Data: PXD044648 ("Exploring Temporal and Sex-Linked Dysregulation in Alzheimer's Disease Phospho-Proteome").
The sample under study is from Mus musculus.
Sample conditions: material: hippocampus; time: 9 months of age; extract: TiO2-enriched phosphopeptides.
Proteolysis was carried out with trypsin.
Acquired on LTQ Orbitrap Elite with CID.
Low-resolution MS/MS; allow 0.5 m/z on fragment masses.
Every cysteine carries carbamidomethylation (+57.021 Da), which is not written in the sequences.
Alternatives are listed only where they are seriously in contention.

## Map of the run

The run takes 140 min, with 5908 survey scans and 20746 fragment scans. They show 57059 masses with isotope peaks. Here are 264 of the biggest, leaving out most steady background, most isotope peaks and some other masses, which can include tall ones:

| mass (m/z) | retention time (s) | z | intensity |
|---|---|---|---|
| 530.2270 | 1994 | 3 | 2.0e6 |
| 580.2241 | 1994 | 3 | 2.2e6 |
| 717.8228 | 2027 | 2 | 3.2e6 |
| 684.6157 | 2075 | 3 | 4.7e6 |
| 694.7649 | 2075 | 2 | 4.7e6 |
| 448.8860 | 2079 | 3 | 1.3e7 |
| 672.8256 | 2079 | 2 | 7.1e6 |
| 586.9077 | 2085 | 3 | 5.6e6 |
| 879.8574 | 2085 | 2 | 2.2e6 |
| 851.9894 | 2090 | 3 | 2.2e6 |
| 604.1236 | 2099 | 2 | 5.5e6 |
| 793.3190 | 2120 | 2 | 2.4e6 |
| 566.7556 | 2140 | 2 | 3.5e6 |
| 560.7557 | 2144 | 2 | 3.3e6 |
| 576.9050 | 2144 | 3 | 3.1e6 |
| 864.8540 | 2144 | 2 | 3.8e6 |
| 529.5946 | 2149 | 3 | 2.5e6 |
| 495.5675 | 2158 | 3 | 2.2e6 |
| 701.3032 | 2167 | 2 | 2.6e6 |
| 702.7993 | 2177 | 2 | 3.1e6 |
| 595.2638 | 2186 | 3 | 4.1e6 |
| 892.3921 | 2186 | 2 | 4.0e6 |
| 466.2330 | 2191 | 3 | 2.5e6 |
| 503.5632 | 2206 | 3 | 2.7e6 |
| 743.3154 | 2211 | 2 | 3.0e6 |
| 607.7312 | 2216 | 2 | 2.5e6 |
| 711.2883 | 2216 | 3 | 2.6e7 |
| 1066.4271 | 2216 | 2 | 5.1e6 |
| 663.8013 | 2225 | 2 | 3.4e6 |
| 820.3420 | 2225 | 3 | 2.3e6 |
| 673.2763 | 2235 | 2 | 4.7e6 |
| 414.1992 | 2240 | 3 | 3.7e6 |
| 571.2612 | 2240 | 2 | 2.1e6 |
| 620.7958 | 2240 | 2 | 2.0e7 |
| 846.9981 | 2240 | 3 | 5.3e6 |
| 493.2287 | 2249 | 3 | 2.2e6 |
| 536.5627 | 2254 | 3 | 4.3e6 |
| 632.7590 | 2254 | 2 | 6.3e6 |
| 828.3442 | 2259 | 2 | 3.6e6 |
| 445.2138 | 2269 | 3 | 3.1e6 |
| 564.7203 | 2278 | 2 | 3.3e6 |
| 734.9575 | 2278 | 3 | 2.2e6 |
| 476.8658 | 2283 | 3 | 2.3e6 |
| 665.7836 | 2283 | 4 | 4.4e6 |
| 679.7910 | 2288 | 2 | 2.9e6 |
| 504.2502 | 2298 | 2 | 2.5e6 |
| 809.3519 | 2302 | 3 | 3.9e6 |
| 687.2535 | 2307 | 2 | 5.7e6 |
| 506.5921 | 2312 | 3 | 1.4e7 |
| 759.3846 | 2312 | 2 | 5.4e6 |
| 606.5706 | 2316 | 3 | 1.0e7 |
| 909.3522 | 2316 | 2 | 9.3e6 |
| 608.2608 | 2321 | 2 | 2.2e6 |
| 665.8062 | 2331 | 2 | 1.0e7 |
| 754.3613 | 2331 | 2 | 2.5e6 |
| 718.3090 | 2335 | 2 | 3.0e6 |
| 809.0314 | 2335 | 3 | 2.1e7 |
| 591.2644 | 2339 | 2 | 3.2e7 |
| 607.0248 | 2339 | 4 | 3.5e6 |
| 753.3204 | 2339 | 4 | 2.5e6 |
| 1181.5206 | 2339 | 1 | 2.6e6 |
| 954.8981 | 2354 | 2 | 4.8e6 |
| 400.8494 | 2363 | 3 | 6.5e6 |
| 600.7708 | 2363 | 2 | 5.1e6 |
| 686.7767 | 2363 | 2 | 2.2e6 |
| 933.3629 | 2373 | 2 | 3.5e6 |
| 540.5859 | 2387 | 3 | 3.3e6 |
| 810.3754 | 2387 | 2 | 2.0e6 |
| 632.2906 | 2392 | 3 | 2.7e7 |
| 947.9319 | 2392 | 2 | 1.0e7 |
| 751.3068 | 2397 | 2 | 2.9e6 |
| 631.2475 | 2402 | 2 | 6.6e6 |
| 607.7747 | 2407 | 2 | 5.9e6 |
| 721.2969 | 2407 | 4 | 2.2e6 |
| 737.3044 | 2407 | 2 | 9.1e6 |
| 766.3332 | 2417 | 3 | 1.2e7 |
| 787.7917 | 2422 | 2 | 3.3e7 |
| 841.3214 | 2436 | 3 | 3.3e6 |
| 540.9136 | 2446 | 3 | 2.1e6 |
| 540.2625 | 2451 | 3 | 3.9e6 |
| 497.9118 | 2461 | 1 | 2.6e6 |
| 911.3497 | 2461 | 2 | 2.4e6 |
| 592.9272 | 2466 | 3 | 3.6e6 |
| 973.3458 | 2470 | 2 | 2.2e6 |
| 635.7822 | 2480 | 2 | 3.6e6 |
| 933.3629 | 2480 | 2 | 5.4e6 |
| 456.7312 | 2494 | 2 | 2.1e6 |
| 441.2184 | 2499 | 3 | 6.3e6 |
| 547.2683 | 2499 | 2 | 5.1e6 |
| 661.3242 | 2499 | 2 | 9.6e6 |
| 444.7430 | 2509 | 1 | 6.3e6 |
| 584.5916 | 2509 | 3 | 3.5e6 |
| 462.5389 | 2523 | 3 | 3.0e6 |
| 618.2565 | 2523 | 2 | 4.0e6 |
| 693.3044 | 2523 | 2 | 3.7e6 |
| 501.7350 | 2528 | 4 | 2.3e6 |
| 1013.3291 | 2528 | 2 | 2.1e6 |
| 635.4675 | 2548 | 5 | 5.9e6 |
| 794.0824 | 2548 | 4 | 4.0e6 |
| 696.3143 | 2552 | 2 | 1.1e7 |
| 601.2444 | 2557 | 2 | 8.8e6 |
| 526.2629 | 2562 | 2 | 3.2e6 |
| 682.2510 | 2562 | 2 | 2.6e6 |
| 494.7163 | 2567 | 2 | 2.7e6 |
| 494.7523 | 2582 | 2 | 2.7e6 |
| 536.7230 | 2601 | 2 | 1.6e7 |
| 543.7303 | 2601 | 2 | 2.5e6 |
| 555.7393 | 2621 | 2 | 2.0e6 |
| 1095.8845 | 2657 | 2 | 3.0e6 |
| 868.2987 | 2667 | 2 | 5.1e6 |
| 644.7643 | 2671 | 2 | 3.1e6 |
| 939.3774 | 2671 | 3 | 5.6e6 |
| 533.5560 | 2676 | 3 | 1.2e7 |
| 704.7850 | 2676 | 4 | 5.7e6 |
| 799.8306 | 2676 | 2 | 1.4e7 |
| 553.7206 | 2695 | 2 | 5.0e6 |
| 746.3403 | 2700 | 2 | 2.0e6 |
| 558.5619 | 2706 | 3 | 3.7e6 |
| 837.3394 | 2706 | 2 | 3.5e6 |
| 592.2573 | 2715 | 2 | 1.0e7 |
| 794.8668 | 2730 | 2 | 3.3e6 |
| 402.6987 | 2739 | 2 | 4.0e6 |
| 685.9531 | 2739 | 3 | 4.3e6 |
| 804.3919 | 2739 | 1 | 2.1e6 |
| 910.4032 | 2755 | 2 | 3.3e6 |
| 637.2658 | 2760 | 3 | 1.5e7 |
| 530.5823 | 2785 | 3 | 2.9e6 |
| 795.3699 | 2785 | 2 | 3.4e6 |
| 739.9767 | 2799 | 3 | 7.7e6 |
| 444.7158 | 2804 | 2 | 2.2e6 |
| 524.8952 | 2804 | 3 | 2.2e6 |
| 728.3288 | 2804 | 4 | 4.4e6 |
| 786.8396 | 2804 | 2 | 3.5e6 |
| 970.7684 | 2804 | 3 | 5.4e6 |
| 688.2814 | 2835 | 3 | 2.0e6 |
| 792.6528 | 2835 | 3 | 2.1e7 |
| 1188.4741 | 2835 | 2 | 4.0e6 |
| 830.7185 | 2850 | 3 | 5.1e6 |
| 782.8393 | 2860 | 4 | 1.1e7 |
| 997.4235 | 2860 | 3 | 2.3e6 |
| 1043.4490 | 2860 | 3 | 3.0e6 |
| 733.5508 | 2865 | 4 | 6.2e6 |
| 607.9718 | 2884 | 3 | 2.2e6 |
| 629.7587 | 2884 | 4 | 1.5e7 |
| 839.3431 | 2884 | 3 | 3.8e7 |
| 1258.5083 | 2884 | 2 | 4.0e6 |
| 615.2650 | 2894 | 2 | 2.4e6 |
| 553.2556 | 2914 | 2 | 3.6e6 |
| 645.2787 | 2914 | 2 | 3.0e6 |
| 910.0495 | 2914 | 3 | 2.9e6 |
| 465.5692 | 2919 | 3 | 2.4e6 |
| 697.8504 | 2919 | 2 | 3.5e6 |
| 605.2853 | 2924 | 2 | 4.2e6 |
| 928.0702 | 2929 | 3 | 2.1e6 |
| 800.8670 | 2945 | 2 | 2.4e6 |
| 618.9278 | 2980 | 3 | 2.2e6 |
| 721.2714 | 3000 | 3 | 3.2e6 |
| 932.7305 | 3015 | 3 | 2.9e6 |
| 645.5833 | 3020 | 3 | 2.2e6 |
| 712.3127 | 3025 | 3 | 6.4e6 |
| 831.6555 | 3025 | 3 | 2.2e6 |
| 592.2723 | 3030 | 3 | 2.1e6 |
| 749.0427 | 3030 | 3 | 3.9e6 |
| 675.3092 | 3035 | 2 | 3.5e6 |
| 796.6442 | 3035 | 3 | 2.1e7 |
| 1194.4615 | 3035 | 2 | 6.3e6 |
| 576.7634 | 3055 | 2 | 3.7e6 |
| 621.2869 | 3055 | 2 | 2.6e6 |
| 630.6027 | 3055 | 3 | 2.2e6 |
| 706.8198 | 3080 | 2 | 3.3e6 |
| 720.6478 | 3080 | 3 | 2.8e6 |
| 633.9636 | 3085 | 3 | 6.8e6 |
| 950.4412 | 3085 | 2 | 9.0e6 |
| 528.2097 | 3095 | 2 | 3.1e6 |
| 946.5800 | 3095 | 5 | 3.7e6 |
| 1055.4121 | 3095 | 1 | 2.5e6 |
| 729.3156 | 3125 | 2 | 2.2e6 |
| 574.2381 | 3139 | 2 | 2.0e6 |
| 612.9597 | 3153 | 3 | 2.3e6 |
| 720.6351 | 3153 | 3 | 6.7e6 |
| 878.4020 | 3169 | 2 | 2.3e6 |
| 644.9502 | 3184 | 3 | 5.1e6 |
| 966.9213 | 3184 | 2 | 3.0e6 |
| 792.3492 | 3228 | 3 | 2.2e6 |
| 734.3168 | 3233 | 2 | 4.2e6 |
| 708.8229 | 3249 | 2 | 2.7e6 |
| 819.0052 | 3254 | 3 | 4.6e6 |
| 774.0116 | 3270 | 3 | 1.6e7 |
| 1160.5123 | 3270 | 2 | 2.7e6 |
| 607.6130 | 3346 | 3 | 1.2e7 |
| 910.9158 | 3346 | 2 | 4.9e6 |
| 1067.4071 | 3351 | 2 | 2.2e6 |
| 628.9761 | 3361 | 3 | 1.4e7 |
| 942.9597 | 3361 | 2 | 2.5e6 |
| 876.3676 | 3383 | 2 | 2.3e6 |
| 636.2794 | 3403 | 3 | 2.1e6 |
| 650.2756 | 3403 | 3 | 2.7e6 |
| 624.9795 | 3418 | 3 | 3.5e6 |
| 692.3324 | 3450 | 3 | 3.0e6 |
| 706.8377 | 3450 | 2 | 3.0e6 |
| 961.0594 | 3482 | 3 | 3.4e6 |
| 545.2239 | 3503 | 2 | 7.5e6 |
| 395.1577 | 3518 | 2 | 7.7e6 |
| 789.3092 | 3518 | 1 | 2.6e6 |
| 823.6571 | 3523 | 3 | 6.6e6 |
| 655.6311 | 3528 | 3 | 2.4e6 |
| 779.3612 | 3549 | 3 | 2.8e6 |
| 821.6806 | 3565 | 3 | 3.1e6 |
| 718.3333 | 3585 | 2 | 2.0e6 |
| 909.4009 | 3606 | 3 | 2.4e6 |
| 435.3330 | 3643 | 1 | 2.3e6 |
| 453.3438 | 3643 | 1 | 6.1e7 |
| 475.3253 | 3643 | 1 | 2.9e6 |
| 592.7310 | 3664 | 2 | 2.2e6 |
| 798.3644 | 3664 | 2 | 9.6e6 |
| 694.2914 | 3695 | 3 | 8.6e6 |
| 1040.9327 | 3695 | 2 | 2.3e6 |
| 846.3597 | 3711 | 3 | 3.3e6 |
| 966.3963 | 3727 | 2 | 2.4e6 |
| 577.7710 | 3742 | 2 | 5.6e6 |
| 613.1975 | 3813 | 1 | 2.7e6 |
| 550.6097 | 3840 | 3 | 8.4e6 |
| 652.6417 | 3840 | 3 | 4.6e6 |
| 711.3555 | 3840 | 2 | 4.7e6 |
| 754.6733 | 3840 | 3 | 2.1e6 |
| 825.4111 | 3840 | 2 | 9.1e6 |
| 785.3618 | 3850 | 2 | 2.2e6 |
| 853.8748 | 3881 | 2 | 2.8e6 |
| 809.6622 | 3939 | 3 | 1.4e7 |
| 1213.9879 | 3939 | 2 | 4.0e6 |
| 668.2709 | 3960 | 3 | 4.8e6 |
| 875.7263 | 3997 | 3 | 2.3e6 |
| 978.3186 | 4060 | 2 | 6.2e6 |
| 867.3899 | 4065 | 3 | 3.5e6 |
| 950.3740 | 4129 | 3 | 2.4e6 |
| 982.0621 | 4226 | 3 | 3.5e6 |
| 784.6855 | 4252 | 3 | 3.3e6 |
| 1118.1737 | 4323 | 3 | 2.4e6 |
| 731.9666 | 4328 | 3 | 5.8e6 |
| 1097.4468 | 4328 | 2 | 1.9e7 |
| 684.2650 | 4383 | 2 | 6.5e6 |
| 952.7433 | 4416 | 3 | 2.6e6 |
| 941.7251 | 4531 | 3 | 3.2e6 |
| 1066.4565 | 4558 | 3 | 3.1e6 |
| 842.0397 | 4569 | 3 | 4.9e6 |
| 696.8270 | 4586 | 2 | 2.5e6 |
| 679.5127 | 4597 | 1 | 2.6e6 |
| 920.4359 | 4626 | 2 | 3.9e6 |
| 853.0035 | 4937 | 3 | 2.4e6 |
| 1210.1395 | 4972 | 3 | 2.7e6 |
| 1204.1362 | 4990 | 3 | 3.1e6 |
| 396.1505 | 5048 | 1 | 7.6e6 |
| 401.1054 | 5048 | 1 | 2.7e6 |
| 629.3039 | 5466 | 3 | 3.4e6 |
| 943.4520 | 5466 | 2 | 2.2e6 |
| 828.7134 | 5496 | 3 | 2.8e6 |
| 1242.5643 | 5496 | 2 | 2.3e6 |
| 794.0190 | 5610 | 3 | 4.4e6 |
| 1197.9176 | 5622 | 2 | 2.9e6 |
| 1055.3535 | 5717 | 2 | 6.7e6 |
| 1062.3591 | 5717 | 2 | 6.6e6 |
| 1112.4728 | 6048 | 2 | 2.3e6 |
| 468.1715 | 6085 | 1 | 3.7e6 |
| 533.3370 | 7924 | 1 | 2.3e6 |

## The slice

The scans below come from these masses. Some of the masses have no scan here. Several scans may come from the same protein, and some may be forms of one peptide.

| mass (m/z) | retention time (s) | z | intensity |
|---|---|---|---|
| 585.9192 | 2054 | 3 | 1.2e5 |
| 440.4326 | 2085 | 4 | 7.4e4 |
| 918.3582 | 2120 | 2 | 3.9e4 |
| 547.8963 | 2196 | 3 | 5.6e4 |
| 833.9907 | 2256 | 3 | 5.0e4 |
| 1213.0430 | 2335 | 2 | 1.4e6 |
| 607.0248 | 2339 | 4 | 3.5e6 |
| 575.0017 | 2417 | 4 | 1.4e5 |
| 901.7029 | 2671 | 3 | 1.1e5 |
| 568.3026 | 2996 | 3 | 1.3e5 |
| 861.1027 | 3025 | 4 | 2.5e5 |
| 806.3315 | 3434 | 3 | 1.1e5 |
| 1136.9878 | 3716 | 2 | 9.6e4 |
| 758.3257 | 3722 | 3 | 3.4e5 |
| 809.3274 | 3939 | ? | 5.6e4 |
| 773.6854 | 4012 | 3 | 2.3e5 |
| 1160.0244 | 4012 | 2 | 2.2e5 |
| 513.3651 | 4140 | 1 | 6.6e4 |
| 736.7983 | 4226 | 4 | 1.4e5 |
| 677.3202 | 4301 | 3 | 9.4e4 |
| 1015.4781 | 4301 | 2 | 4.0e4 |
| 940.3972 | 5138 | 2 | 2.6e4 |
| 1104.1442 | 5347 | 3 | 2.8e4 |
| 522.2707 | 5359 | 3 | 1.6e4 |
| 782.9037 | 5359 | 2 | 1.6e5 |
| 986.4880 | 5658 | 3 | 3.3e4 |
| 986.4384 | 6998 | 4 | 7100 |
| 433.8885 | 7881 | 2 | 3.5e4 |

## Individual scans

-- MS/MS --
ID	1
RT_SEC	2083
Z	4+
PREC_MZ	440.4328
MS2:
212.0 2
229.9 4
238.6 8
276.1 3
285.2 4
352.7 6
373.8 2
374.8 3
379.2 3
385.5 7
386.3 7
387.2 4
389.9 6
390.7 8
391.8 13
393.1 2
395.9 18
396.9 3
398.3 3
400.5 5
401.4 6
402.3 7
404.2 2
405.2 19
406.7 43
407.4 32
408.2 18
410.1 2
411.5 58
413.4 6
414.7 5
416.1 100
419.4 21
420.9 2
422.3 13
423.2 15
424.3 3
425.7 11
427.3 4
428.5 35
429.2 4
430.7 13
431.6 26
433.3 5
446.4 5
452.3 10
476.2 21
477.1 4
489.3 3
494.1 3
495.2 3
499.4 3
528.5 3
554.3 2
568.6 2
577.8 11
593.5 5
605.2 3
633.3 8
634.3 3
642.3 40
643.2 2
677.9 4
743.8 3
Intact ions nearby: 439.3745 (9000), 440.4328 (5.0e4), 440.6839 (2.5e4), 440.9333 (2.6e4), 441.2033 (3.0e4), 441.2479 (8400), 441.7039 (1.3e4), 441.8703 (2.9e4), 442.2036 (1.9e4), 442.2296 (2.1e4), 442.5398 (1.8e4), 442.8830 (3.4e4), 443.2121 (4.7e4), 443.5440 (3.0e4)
Peptide: unidentified

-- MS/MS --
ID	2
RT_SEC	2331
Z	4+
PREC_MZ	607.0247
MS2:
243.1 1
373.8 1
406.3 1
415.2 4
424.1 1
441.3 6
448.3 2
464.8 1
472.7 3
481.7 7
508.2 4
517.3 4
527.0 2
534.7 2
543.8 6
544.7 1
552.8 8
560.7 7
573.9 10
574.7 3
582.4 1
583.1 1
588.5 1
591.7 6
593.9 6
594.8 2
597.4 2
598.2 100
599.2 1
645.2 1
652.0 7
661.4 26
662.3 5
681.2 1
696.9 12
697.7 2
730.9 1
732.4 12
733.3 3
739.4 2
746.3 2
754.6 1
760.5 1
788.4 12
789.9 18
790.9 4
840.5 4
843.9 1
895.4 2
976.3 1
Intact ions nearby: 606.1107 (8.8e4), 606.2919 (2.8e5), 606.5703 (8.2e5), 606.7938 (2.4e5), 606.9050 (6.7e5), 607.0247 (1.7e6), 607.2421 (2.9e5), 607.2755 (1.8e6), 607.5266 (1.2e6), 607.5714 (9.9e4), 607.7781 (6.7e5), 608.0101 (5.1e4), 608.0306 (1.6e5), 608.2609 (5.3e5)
Peptide: KEGDGSATTDAAPATS[Phospho]PKAEEPSK (0.65); KEGDGSATTDAAPATSPKAEEPS[Phospho]K (0.20)
The site of the modification is ambiguous.
Fragment assignments, taking the likeliest candidate:
| m/z | ion |
|---|---|
| 661.4 | y12++ |
| 789.9 | y15++ |
| 732.4 | y14++ |
| 696.9 | y13++ |
| 788.4 | y7+ |
| 552.8 | b12++ |
| 560.7 | y16+++ |
| 481.7 | b10++ |
| 441.3 | y12+++ |
| 543.8 | b12-H2O++ |
| 517.3 | b11++ |
| 840.5 | y16++ |

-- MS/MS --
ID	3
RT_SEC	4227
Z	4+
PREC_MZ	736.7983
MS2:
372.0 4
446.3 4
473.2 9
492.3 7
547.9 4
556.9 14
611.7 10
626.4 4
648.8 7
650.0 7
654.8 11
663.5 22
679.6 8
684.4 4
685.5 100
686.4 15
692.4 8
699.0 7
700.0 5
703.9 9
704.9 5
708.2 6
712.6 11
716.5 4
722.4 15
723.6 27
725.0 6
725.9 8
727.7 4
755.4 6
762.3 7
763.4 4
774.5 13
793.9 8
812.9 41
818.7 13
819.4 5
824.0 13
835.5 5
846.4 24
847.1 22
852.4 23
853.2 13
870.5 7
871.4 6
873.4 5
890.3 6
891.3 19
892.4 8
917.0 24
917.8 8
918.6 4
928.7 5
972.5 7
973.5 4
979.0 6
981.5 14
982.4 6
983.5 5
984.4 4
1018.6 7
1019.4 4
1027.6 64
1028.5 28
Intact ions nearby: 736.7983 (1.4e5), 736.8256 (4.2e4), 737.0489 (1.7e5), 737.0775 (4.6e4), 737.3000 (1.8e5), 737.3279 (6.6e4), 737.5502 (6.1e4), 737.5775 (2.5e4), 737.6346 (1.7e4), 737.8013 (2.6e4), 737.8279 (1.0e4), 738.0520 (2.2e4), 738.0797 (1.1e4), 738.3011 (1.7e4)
Peptide: EFITGDVEPTDAES[Phospho]AWHSENEEEDK (0.45); EFITGDVEPTDAESAWHS[Phospho]ENEEEDK (0.45); EFITGDVEPT[Phospho]DAESAWHSENEEEDK (0.05)
The site of the modification is ambiguous.
Fragment assignments, taking the likeliest candidate:
| m/z | ion |
|---|---|
| 685.5 | y17+++ |
| 1027.6 | y17++ |
| 812.9 | b15-H2O++ or y21-H2O+++ |
| 852.4 | y22+++ |
| 891.3 | b8+ |
| 712.6 | precursor-H3PO4++++ |
| 473.2 | b4-H2O+ |
| 762.3 | b7+ |
| 835.5 | y13++ |
| 873.4 | b8-H2O+ |

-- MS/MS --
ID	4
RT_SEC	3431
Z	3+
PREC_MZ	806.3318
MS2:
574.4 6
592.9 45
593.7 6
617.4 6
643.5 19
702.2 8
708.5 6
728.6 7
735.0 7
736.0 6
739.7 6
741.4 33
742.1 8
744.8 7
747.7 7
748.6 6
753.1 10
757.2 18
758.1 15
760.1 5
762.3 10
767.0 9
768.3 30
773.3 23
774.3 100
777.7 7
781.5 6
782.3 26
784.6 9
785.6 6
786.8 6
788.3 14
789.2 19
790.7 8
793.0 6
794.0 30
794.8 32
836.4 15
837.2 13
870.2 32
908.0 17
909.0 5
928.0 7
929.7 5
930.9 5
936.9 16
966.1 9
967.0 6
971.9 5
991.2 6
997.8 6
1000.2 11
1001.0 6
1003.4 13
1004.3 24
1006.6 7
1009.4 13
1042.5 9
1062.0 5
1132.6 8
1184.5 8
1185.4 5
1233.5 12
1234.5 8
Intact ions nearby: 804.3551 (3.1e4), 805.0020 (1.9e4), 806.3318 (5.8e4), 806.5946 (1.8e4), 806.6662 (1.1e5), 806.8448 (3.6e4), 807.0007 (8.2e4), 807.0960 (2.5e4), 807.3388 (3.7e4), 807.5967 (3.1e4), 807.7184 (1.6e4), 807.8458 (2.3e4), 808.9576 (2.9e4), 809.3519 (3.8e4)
Peptide: EPSSPGTDDVFTPGSSDS[Phospho]PSSQR (0.80)
Fragment assignments:
| m/z | ion |
|---|---|
| 592.9 | y11++ |
| 741.4 | y6+ |
| 643.5 | y12++ or y6-H3PO4+ |
| 1003.4 | y20-H3PO4++ |
| 1233.5 | b12+ |
| 1132.6 | b11+ |
| 1234.5 | b12+ isotope |
| 1184.5 | y11+ |
| 617.4 | b12++ |
| 574.4 | y5+ |
| 781.5 | b16++ |
| 1185.4 | y11+ isotope |

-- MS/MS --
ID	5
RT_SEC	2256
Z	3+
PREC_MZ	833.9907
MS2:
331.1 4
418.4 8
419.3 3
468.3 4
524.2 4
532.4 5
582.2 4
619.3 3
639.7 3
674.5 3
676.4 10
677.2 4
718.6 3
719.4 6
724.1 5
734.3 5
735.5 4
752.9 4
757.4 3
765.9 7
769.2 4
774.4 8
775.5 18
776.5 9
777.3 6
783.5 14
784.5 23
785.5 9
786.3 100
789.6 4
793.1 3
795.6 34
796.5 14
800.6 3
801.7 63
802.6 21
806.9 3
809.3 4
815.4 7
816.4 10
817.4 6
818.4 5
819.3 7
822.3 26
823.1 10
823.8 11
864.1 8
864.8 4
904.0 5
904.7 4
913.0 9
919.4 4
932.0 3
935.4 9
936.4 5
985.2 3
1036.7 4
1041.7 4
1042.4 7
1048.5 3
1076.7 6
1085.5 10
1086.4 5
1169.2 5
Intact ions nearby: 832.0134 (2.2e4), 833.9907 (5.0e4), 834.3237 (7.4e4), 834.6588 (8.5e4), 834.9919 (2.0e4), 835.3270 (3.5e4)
Peptide: HTPNTSDNEGS[Phospho]DTEVCGSNSPSK (0.35); HT[Phospho]PNTSDNEGSDTEVCGSNSPSK (0.30); HTPNTS[Phospho]DNEGSDTEVCGSNSPSK (0.10); HTPNTSDNEGSDT[Phospho]EVCGSNSPSK (0.10)
The site of the modification is ambiguous.
Fragment assignments, taking the likeliest candidate:
| m/z | ion |
|---|---|
| 801.7 | precursor-H3PO4+++ |
| 783.5 | b14++ |
| 823.8 | b15-H2O++ |
| 676.4 | y7+ |
| 913.0 | b16++ |
| 935.4 | y9+ |
| 418.4 | y4+ |
| 864.1 | b16-H3PO4++ |
| 936.4 | y9+ isotope |
| 532.4 | y5+ |
| 734.3 | b14-H3PO4++ |
| 677.2 | y7+ isotope |
| 1036.7 | b20-H3PO4++ |
| 752.9 | y14++ |
| 331.1 | y3+ |
| 932.0 | y17++ |

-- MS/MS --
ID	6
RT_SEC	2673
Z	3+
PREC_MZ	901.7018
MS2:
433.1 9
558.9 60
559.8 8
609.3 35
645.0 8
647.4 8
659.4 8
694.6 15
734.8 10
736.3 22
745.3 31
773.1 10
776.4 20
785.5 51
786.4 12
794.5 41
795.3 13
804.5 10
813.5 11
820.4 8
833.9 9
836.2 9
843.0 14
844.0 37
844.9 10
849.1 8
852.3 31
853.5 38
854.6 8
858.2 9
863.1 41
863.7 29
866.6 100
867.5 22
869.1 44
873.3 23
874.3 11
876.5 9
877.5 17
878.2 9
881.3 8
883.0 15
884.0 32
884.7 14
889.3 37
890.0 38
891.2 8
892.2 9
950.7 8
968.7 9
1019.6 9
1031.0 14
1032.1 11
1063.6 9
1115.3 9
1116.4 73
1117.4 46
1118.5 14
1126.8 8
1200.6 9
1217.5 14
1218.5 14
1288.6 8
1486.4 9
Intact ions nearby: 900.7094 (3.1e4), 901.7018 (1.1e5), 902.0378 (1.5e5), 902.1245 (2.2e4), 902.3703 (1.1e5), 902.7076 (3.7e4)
Peptide: SADAGS[Phospho]QKDSDDSAATPQDETIEER (0.40); S[Phospho]ADAGSQKDSDDSAATPQDETIEER (0.40); SADAGSQKDS[Phospho]DDSAATPQDETIEER (0.05); SADAGSQKDSDDS[Phospho]AATPQDETIEER (0.05)
The site of the modification is ambiguous.
Fragment assignments, taking the likeliest candidate:
| m/z | ion |
|---|---|
| 1116.4 | y9+ |
| 558.9 | y9++ |
| 785.5 | b16-H2O++ |
| 1117.4 | y9+ isotope |
| 869.1 | precursor-H3PO4+++ |
| 794.5 | b16++ |
| 609.3 | y10++ |
| 745.3 | b16-H3PO4++ |
| 873.3 | y7-H2O+ or y16-H2O++ |
| 776.4 | y6+ |
| 1217.5 | y10+ |
| 843.0 | b17++ |
| 734.8 | b15-H2O++ |
| 1200.6 | b23++ or y10-NH3+ |
| 1019.6 | y8+ |
| 433.1 | y3+ |
| 833.9 | b17-H2O++ |
| 1486.4 | b15+ |
| 858.2 | b18-H3PO4++ |
| 849.1 | y23+++ |
| 645.0 | y11++ |
| 659.4 | b14-H3PO4++ |
| 647.4 | y5+ |
| 1288.6 | y11+ |

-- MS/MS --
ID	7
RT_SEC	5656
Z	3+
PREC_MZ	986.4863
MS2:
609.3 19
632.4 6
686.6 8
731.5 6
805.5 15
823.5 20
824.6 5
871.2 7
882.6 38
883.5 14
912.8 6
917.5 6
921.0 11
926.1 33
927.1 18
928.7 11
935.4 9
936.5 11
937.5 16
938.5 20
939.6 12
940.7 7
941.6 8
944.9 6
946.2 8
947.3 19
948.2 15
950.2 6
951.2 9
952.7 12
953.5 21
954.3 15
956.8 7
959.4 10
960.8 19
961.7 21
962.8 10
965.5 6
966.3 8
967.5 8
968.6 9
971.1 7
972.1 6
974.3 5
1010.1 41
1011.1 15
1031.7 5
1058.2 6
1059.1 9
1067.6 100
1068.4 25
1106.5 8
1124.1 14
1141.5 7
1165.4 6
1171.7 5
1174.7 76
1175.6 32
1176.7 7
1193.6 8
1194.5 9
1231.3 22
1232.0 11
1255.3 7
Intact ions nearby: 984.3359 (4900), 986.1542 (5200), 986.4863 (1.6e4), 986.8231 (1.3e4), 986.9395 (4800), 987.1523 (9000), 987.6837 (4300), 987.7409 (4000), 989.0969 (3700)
Peptide: ADLPVITIDPASPQS[Phospho]PESVDLVNEELK picked at isotope +1 (0.95)
Fragment assignments:
| m/z | ion |
|---|---|
| 1067.6 | y19++ |
| 1174.7 | y21++ |
| 1010.1 | y18++ |
| 882.6 | y15++ |
| 926.1 | y16++ |
| 1231.3 | y22++ |
| 961.7 | y17++ |
| 823.5 | b8+ |
| 938.5 | b9+ |
| 609.3 | b6+ |
| 805.5 | b8-H2O+ |
| 1124.1 | y20++ |
| 939.6 | b9+ isotope |
| 959.4 | y8+ |
| 1193.6 | b12+ |
| 1106.5 | b11+ |
| 632.4 | y5+ |
| 731.5 | y6+ |
| 824.6 | b8+ isotope |

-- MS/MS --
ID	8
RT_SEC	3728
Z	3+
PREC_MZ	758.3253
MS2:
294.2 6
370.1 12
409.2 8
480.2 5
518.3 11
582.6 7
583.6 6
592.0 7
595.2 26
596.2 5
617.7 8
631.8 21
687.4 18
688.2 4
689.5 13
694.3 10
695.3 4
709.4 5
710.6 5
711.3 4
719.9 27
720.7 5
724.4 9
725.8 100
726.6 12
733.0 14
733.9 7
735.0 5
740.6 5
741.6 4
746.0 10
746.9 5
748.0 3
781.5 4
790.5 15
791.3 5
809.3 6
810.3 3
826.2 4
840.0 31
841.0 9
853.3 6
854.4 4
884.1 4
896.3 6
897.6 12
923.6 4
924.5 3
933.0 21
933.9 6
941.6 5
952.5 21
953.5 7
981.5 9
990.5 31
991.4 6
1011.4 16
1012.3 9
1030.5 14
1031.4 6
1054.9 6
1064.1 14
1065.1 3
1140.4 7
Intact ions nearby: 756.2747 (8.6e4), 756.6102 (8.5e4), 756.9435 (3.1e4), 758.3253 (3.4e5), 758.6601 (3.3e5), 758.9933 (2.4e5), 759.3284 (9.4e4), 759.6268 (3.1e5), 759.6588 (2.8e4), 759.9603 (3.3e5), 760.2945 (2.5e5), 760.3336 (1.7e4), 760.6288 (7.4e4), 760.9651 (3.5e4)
Peptide: RNVPQEES[Phospho]LEDSDVDADFK (0.99)
Fragment assignments:
| m/z | ion |
|---|---|
| 725.8 | precursor-H3PO4+++ |
| 840.0 | y14++ or b14++ |
| 990.5 | b17++ |
| 595.2 | y5+ |
| 933.0 | b16++ |
| 631.8 | b10++ |
| 952.5 | y16++ |
| 1011.4 | y9+ |
| 790.5 | b13++ |
| 1064.1 | b18++ |
| 733.0 | b12++ |
| 689.5 | b11++ |
| 897.6 | b15++ |
| 370.1 | b3+ |
| 518.3 | b9-H3PO4++ |
| 694.3 | y6+ |
| 724.4 | b6+ |
| 981.5 | b17-H2O++ |
| 1012.3 | y9+ isotope |
| 409.2 | y3+ |
| 1140.4 | y10+ |
| 853.3 | b7+ |
| 809.3 | y7+ |
| 294.2 | y2+ |
| 1054.9 | b18-H2O++ |
| 896.3 | y8+ |
| 480.2 | y4+ |
| 596.2 | y5+ isotope |
| 941.6 | b17-H3PO4++ |
| 695.3 | y6+ isotope |
| 854.4 | b7+ isotope |
| 884.1 | b16-H3PO4++ |
| 810.3 | y7+ isotope |

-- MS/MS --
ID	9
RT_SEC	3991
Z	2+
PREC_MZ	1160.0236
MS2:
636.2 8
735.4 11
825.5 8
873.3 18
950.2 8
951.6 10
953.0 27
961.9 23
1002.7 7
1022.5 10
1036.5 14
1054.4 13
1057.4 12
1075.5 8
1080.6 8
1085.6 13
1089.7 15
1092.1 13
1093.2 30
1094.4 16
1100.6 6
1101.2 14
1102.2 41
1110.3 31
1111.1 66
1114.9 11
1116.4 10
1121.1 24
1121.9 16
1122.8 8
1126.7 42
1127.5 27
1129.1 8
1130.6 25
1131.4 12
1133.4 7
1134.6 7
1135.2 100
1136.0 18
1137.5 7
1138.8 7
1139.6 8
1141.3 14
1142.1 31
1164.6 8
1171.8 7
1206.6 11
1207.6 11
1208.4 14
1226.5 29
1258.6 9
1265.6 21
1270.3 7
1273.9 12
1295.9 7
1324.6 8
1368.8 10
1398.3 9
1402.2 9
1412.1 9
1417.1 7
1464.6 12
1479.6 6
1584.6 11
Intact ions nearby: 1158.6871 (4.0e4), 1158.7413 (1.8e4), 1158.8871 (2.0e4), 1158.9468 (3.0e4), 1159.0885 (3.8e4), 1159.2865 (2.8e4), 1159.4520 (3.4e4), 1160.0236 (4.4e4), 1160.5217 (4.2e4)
Peptide: [Gln->pyro-Glu]-QADVPAAVTDAAATT[Phospho]PAAEDAATK (0.85)
Fragment assignments:
| m/z | ion |
|---|---|
| 1111.1 | precursor-H3PO4++ |
| 1226.5 | y12+ |
| 961.9 | y20++ |
| 1265.6 | b14+ |
| 873.3 | y9+ |
| 1208.4 | y12-H2O+ |
| 1054.4 | y10+ |
| 1057.4 | y11-H3PO4+ |
| 735.4 | b8+ |
| 1584.6 | y16+ |
| 1022.5 | b11+ |
| 1164.6 | b13+ |
| 636.2 | b7+ |
| 1075.5 | b12-H2O+ |
| 1137.5 | y11-H2O+ |

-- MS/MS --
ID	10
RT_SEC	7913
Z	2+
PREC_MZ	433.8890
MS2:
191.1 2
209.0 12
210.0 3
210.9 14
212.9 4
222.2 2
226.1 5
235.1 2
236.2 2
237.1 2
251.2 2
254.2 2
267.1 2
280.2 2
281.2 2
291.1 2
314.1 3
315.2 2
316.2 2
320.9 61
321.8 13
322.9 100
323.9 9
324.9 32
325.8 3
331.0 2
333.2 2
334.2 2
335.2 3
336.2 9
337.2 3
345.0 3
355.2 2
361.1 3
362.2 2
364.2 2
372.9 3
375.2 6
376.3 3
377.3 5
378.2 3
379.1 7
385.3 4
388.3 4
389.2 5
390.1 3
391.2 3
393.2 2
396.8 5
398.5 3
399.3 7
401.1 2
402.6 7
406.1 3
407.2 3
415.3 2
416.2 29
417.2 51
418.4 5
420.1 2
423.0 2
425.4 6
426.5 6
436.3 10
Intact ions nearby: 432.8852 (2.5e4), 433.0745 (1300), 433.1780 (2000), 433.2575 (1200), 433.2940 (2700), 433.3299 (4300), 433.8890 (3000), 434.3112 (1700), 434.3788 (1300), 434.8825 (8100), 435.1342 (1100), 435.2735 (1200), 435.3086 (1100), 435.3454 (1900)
Peptide: not identified

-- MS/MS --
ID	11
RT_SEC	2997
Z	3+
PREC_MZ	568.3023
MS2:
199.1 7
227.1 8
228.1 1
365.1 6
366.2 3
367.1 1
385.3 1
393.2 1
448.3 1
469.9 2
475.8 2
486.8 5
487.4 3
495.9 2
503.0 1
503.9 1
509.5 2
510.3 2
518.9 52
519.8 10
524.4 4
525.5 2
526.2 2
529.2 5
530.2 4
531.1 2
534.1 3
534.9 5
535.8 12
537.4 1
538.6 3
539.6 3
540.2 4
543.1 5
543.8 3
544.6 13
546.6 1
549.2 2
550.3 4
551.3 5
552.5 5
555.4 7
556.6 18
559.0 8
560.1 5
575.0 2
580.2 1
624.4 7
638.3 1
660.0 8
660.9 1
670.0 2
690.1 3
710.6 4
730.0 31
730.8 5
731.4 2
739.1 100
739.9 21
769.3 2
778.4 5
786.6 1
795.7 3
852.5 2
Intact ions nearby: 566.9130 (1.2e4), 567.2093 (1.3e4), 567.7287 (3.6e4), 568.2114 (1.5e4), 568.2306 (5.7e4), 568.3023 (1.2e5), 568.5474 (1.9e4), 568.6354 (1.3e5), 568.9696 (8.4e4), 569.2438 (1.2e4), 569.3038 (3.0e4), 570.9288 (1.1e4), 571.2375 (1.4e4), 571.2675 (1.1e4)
Peptide: LIGTAVPQRTS[Phospho]PTGPK (0.75); LIGTAVPQRT[Phospho]SPTGPK (0.15); LIGTAVPQRTSPT[Phospho]GPK (0.05)
The site of the modification is ambiguous.
Fragment assignments, taking the likeliest candidate:
| m/z | ion |
|---|---|
| 739.1 | y14++ |
| 518.9 | b10++ |
| 535.8 | precursor-H3PO4+++ |
| 660.0 | y12++ |
| 555.4 | b6+ |
| 690.1 | y14-H3PO4++ |

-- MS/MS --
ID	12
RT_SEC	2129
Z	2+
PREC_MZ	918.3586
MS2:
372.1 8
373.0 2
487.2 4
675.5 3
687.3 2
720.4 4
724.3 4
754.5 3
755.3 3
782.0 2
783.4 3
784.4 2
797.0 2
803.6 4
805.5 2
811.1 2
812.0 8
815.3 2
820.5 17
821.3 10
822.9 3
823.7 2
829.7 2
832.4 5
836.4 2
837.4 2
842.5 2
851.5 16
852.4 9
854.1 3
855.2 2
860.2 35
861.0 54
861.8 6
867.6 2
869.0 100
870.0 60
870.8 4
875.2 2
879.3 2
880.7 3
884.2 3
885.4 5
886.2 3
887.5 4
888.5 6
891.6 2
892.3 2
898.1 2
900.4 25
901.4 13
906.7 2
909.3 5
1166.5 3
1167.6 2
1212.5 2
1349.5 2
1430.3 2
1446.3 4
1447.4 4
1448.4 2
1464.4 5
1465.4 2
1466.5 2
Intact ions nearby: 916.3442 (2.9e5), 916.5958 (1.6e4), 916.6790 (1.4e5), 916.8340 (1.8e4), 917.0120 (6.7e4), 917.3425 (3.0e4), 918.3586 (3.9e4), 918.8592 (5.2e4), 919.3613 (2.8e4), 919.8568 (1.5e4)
Peptide: ATTDNS[Phospho]PSS[Phospho]KAEDGPAK (0.60); ATTDNS[Phospho]PS[Phospho]SKAEDGPAK (0.35)
The site of the modification is ambiguous.
Fragment assignments, taking the likeliest candidate:
| m/z | ion |
|---|---|
| 869.0 | precursor-H3PO4++ |
| 372.1 | y4+ |
| 832.4 | y15++ |
| 909.3 | precursor-H2O++ |
| 1446.3 | b13-H2O+ |
| 487.2 | y5+ |
| 1166.5 | y11+ |
| 854.1 | b8+ |
| 884.2 | y9-H3PO4+ |
| 783.4 | y15-H3PO4++ |
| 1167.6 | y11+ isotope |
| 373.0 | y4+ isotope |
| 687.3 | y7+ |

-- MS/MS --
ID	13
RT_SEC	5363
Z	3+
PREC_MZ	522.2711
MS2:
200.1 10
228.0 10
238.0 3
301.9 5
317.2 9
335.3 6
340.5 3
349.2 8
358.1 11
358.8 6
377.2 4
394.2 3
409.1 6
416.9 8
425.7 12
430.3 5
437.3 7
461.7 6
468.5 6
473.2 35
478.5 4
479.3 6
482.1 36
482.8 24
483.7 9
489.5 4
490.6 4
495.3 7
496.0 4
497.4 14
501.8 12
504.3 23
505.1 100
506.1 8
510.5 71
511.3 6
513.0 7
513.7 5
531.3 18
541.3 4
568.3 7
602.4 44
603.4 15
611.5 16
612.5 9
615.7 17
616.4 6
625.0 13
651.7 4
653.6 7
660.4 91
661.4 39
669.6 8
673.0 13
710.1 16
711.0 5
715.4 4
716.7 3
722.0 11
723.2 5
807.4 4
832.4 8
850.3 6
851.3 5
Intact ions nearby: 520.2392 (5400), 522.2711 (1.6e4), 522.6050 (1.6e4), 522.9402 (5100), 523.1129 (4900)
Peptide: NLAS[Phospho]PEGTLATLGLK (0.99)
Fragment assignments:
| m/z | ion |
|---|---|
| 602.4 | y6+ |
| 482.1 | b9++ |
| 473.2 | b9-H2O++ |
| 531.3 | y5+ |
| 615.7 | b12-H2O++ |
| 710.1 | b14++ |
| 603.4 | y6+ isotope |
| 625.0 | b12++ or y12-H2O++ |
| 501.8 | y10++ |
| 425.7 | b8++ |
| 358.1 | y7++ |
| 228.0 | b2+ |
| 200.1 | a2+ |
| 317.2 | y3+ |
| 832.4 | b8-H2O+ |
| 437.3 | y9++ |
| 850.3 | b8+ |
| 430.3 | y4+ |
| 715.4 | y7+ |

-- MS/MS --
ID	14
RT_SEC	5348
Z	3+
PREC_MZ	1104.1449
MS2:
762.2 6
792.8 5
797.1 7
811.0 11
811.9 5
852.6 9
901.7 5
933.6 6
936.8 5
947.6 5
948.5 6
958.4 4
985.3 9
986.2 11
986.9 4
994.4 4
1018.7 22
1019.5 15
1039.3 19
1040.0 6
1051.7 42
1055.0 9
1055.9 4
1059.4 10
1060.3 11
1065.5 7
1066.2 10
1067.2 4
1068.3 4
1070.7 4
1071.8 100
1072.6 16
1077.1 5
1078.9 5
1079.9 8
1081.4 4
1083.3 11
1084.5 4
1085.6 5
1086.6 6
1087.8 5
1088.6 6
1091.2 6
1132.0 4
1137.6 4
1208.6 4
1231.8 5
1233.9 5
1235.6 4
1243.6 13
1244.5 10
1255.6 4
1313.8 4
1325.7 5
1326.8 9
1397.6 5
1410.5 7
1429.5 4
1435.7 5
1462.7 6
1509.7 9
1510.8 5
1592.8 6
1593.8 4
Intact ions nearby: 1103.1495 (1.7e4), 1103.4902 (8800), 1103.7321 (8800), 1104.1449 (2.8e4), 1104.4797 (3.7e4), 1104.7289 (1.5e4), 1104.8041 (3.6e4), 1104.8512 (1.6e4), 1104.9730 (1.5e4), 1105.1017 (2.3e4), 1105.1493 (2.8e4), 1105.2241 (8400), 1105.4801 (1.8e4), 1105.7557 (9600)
Peptide: RPEFFTFGGNTAALT[Phospho]PLS[Phospho]PSTSENCSAYK (0.80)
Fragment assignments:
| m/z | ion |
|---|---|
| 1071.8 | precursor-H3PO4+++ |
| 1243.6 | y11+ |
| 811.0 | y14++ |
| 1083.3 | b19++ |
| 1244.5 | y11+ isotope |
| 1059.4 | y9+ |
| 852.6 | y15-H3PO4++ |
| 1509.7 | b14+ |
| 797.1 | b15-H3PO4++ |
| 1410.5 | y12+ |
| 1592.8 | b15-H3PO4+ |
| 1325.7 | b12+ |
| 1510.8 | b14+ isotope |
| 958.4 | y8+ |
| 1593.8 | b15-H3PO4+ isotope |

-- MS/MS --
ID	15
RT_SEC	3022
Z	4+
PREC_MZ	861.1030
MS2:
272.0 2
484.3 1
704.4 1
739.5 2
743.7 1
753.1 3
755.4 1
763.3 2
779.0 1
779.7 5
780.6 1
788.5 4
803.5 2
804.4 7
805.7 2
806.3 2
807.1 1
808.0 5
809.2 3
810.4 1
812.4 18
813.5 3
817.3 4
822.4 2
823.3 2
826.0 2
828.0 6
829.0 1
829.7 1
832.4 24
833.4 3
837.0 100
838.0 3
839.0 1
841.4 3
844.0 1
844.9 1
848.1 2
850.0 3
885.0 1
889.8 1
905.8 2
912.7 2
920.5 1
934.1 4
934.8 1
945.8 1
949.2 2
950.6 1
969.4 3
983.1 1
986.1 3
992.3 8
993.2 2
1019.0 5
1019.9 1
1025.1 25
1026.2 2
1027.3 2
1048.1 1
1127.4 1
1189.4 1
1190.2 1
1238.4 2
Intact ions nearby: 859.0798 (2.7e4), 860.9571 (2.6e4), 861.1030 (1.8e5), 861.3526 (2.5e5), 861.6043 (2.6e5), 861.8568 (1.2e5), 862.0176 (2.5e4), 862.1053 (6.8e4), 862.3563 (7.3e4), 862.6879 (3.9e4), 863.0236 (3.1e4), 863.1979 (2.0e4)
Peptide: LDHELS[Phospho]LDRESEAGTGSSEHEDGEREGS[Phospho]PR (0.50); LDHELSLDRES[Phospho]EAGTGSSEHEDGEREGS[Phospho]PR (0.30)
The site of the modification is ambiguous.
Fragment assignments, taking the likeliest candidate:
| m/z | ion |
|---|---|
| 837.0 | precursor-H3PO4++++ |
| 1025.1 | y19-H2O++ or b28-H3PO4+++ |
| 812.4 | y7-H3PO4+ |
| 788.5 | b13++ |
| 813.5 | y7-H3PO4+ isotope |
| 753.1 | b12++ |
| 272.0 | y2+ |

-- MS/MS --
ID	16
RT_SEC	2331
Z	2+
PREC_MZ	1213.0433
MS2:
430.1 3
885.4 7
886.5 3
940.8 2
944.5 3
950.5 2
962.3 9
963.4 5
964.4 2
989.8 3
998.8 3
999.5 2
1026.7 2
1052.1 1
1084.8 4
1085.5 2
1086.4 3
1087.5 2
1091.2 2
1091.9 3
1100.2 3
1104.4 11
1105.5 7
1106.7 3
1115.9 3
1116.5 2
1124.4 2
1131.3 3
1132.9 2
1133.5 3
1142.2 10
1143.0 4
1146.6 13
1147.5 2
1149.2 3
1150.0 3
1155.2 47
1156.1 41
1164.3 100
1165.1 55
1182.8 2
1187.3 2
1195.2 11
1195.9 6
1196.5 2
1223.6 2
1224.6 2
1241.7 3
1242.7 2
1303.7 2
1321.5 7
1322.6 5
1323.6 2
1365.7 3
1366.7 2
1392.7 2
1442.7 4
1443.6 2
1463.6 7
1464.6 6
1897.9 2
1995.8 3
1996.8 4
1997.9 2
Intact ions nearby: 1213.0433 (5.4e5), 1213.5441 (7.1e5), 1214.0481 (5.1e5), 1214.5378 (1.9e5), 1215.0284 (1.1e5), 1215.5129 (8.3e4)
Peptide: KEGDGSATTDAAPATS[Phospho]PKAEEPSK (0.80); KEGDGSATTDAAPATSPKAEEPS[Phospho]K (0.05)
The site of the modification is ambiguous.
Fragment assignments, taking the likeliest candidate:
| m/z | ion |
|---|---|
| 1164.3 | precursor-H3PO4++ |
| 1104.4 | b12+ |
| 962.3 | b10+ |
| 1463.6 | y14+ |
| 1321.5 | y12+ |
| 885.4 | y8+ |
| 1105.5 | b12+ isotope |
| 1464.6 | y14+ isotope |
| 963.4 | b10+ isotope |
| 1322.6 | y12+ isotope |
| 1442.7 | b16-H3PO4+ |
| 1995.8 | y20+ |
| 886.5 | y8+ isotope |
| 430.1 | b4+ |
| 1086.4 | b12-H2O+ |
| 1365.7 | y14-H3PO4+ |
| 1224.6 | y11+ |
| 1223.6 | y12-H3PO4+ |
| 1366.7 | y14-H3PO4+ isotope |
| 1443.6 | b16-H3PO4+ isotope |
| 1087.5 | b12-H2O+ isotope |
| 1392.7 | y13+ |
| 1897.9 | y20-H3PO4+ |

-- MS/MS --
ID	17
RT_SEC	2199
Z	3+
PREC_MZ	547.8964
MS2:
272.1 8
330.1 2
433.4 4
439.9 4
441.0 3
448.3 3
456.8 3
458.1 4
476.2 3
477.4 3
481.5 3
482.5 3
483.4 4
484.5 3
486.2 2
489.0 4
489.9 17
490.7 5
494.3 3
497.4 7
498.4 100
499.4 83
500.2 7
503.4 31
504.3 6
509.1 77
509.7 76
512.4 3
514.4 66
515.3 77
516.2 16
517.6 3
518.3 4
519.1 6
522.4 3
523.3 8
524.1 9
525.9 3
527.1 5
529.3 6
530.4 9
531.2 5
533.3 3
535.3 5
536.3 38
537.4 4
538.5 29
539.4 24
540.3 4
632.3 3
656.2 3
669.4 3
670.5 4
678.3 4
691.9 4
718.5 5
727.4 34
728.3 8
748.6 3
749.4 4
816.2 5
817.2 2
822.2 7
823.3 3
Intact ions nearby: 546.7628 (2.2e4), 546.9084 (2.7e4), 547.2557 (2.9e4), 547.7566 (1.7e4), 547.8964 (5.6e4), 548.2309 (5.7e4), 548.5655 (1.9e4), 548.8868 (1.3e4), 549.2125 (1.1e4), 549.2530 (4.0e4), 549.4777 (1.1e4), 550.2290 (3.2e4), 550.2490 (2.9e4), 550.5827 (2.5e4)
Peptide: STNSHQS[Phospho]STENELK (0.50); STNSHQSS[Phospho]TENELK (0.30); STNS[Phospho]HQSSTENELK (0.15)
The site of the modification is ambiguous.
Fragment assignments, taking the likeliest candidate:
| m/z | ion |
|---|---|
| 515.3 | precursor-H3PO4+++ |
| 727.4 | y12++ |
| 503.4 | y4+ |
| 822.2 | b7+ |
| 504.3 | y4+ isotope |
| 527.1 | b5+ |
| 456.8 | b9-H3PO4++ |
| 632.3 | y5+ |
| 823.3 | b7+ isotope |

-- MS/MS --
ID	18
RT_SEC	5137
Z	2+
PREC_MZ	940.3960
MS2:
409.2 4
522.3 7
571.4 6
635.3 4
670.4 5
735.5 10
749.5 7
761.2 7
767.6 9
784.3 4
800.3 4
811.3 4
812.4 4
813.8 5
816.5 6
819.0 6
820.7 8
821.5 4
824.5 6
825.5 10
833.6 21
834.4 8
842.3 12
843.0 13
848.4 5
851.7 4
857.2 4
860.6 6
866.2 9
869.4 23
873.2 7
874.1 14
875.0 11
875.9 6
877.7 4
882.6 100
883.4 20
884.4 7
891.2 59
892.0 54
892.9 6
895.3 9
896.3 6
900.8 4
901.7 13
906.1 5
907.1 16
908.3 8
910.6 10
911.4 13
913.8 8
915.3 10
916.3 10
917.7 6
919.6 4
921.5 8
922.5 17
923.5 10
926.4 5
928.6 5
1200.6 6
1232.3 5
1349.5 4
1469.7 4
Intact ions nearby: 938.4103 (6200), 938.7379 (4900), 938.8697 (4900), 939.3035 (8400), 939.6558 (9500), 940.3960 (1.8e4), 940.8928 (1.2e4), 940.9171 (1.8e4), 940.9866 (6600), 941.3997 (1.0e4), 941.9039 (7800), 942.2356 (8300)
Peptide: DQATS[Phospho]MS[Phospho]HINLLFSR (0.65); DQAT[Phospho]SMS[Phospho]HINLLFSR (0.25); DQAT[Phospho]S[Phospho]MSHINLLFSR (0.05)
The site of the modification is ambiguous.
Fragment assignments, taking the likeliest candidate:
| m/z | ion |
|---|---|
| 882.6 | y14++ |
| 891.2 | precursor-H3PO4++ |
| 874.1 | y14-H2O++ |
| 749.5 | y6+ |
| 522.3 | y4+ |
| 819.0 | y13++ |
| 409.2 | y3+ |
| 635.3 | y5+ |

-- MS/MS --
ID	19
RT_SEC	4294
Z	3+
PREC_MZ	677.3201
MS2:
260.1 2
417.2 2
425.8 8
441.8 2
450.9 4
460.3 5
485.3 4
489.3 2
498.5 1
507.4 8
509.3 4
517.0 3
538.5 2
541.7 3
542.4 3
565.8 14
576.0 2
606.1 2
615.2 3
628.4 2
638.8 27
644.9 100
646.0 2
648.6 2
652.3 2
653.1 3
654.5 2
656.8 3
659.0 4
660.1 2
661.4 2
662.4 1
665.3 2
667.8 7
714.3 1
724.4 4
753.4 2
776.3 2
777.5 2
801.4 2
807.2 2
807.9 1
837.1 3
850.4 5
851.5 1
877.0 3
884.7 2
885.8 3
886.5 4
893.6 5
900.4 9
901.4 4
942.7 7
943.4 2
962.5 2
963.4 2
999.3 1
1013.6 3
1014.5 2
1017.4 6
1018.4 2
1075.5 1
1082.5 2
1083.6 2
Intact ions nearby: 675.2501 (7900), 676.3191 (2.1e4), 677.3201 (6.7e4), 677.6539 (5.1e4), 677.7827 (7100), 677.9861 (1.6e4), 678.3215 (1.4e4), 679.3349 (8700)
Peptide: MERPSISVIS[Phospho]PTS[Phospho]PGALK (0.95)
Fragment assignments:
| m/z | ion |
|---|---|
| 644.9 | precursor-H3PO4+++ |
| 565.8 | y10++ |
| 900.4 | b8+ |
| 425.8 | y8++ |
| 507.4 | b9++ |
| 1017.4 | y9+ |
| 893.6 | b17-H3PO4++ |
| 460.3 | y9-H3PO4++ |
| 485.3 | y5+ |
| 509.3 | y9++ |
| 450.9 | b8++ |
| 724.4 | b13-H3PO4++ |
| 901.4 | b8+ isotope |
| 1013.6 | b9+ |
| 837.1 | b16-H3PO4++ |
| 517.0 | y10-H3PO4++ |
| 541.7 | b10-H3PO4++ |
| 615.2 | y11++ |
| 1082.5 | b10-H3PO4+ |
| 417.2 | b3+ |
| 1018.4 | y9+ isotope |
| 1014.5 | b9+ isotope |
| 1083.6 | b10-H3PO4+ isotope |

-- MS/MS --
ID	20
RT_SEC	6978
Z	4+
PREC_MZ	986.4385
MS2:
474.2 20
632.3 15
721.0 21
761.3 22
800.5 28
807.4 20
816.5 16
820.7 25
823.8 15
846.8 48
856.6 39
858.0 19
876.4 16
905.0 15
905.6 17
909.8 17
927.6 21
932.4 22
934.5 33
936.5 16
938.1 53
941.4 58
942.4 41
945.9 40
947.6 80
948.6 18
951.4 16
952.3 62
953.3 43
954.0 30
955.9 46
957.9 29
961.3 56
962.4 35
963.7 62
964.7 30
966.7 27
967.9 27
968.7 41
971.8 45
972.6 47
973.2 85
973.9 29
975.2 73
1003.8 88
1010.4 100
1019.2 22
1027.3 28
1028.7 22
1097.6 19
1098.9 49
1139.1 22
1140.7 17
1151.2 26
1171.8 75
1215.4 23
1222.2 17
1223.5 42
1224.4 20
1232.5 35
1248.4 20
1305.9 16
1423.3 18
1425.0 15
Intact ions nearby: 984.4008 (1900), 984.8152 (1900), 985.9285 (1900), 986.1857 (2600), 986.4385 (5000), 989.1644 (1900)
Peptide: unknown

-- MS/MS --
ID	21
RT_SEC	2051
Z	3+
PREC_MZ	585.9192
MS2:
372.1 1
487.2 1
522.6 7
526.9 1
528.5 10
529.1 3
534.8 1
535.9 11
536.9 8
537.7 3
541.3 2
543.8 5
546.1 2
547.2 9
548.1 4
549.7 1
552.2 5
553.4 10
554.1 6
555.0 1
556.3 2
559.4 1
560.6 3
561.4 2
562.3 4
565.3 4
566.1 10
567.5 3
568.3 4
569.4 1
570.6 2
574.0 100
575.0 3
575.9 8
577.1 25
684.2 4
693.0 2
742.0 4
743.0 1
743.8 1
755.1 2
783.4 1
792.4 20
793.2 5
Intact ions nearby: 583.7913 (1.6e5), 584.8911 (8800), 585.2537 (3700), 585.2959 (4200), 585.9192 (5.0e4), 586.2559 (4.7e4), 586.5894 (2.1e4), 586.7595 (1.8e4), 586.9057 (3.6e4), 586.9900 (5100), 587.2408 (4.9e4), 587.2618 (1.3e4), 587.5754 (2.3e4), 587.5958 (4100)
Peptide: ATTDNS[Phospho]PSSKAEDGPAK (0.80)
Fragment assignments:
| m/z | ion |
|---|---|
| 792.4 | y15++ |
| 553.4 | precursor-H3PO4+++ |
| 543.8 | y11++ |
| 742.0 | y14++ |

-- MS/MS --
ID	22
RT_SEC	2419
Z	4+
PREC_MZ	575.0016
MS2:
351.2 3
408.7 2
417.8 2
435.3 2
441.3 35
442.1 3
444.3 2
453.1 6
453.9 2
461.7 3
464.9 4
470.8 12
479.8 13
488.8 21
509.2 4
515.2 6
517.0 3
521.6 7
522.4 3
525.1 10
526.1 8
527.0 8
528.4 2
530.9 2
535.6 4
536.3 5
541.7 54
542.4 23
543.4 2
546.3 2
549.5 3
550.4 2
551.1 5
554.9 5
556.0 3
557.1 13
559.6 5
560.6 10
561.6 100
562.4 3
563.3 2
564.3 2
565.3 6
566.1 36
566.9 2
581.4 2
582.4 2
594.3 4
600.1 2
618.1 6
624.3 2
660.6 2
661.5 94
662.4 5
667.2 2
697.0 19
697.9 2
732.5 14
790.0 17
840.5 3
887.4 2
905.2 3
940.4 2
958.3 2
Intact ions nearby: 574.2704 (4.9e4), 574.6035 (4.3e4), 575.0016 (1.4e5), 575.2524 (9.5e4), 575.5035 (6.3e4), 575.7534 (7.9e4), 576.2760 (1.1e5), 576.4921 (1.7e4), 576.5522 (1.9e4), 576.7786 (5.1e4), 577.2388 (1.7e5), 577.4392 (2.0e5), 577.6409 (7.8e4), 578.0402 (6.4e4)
Peptide: EGDGSATTDAAPATS[Phospho]PKAEEPSK (0.70); EGDGSATTDAAPATSPKAEEPS[Phospho]K (0.15)
The site of the modification is ambiguous.
Fragment assignments, taking the likeliest candidate:
| m/z | ion |
|---|---|
| 661.5 | y12++ |
| 441.3 | y12+++ |
| 488.8 | b11++ or y14+++ |
| 697.0 | y13++ |
| 790.0 | y15++ |
| 732.5 | y14++ |
| 479.8 | b11-H2O++ |
| 560.6 | y16+++ |
| 840.5 | y16++ |
| 887.4 | b10-H2O+ |

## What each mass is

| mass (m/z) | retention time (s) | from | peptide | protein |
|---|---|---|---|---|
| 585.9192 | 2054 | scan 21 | ATTDNS[Phospho]PSSKAEDGPAK (uncertain) | Gap43, if the peptide is right |
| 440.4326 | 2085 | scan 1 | unassigned | - |
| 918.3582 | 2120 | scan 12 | ATTDNS[Phospho]PSS[Phospho]KAEDGPAK (site uncertain) | Gap43 |
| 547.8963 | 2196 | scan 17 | STNSHQS[Phospho]STENELK (site uncertain) | R3hdm1 |
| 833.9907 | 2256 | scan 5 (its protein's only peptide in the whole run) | HTPNTSDNEGS[Phospho]DTEVCGSNSPSK (site uncertain) | Pdzd8 (rests on one peptide) |
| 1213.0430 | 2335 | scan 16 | KEGDGSATTDAAPATS[Phospho]PKAEEPSK (site uncertain) | Gap43 |
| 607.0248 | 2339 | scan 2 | KEGDGSATTDAAPATS[Phospho]PKAEEPSK (site uncertain) | Gap43 |
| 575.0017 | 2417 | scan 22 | EGDGSATTDAAPATS[Phospho]PKAEEPSK (site uncertain) | Gap43 |
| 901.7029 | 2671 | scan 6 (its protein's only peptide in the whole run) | SADAGS[Phospho]QKDSDDSAATPQDETIEER (site uncertain) | Trio (rests on one peptide) |
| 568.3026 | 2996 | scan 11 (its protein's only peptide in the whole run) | LIGTAVPQRTS[Phospho]PTGPK (site uncertain) | Mapre3 (rests on one peptide) |
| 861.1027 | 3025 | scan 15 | LDHELS[Phospho]LDRESEAGTGSSEHEDGEREGS[Phospho]PR (uncertain) | Dmxl2, if the peptide is right |
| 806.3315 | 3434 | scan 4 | EPSSPGTDDVFTPGSSDS[Phospho]PSSQR (uncertain) | Slc9a1, if the peptide is right |
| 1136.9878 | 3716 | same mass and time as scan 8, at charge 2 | RNVPQEES[Phospho]LEDSDVDADFK | Kpna3 |
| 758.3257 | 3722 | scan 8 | RNVPQEES[Phospho]LEDSDVDADFK | Kpna3 |
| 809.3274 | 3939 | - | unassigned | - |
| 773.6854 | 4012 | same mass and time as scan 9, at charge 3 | [Gln->pyro-Glu]-QADVPAAVTDAAATT[Phospho]PAAEDAATK | Gap43 |
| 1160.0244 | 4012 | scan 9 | [Gln->pyro-Glu]-QADVPAAVTDAAATT[Phospho]PAAEDAATK | Gap43 |
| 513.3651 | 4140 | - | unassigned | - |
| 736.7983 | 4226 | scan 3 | EFITGDVEPTDAES[Phospho]AWHSENEEEDK (site uncertain) | Nap1l4 |
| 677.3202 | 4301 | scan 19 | MERPSISVIS[Phospho]PTS[Phospho]PGALK | Rims1 |
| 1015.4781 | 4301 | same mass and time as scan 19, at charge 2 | MERPSISVIS[Phospho]PTS[Phospho]PGALK | Rims1 |
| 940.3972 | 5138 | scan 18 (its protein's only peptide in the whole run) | DQATS[Phospho]MS[Phospho]HINLLFSR (site uncertain) | Fam171a1 (rests on one peptide) |
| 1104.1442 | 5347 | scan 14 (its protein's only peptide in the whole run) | RPEFFTFGGNTAALT[Phospho]PLS[Phospho]PSTSENCSAYK (uncertain) | Trappc8, if the peptide is right (rests on one peptide) |
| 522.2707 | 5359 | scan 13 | NLAS[Phospho]PEGTLATLGLK | Dmxl2 |
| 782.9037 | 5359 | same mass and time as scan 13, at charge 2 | NLAS[Phospho]PEGTLATLGLK | Dmxl2 |
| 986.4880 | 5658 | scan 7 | ADLPVITIDPASPQS[Phospho]PESVDLVNEELK picked at isotope +1 | Slc9a1 |
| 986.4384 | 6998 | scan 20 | unassigned | - |
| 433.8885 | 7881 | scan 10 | unassigned | - |

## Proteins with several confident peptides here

- Scans 2, 9, 12, 16 and 22: 4 peptides of Neuromodulin (Gap43, P06837). These scans cover residues 81-104, 137-153 and 158-181 of its 227 residues. Scan 21 may belong here too.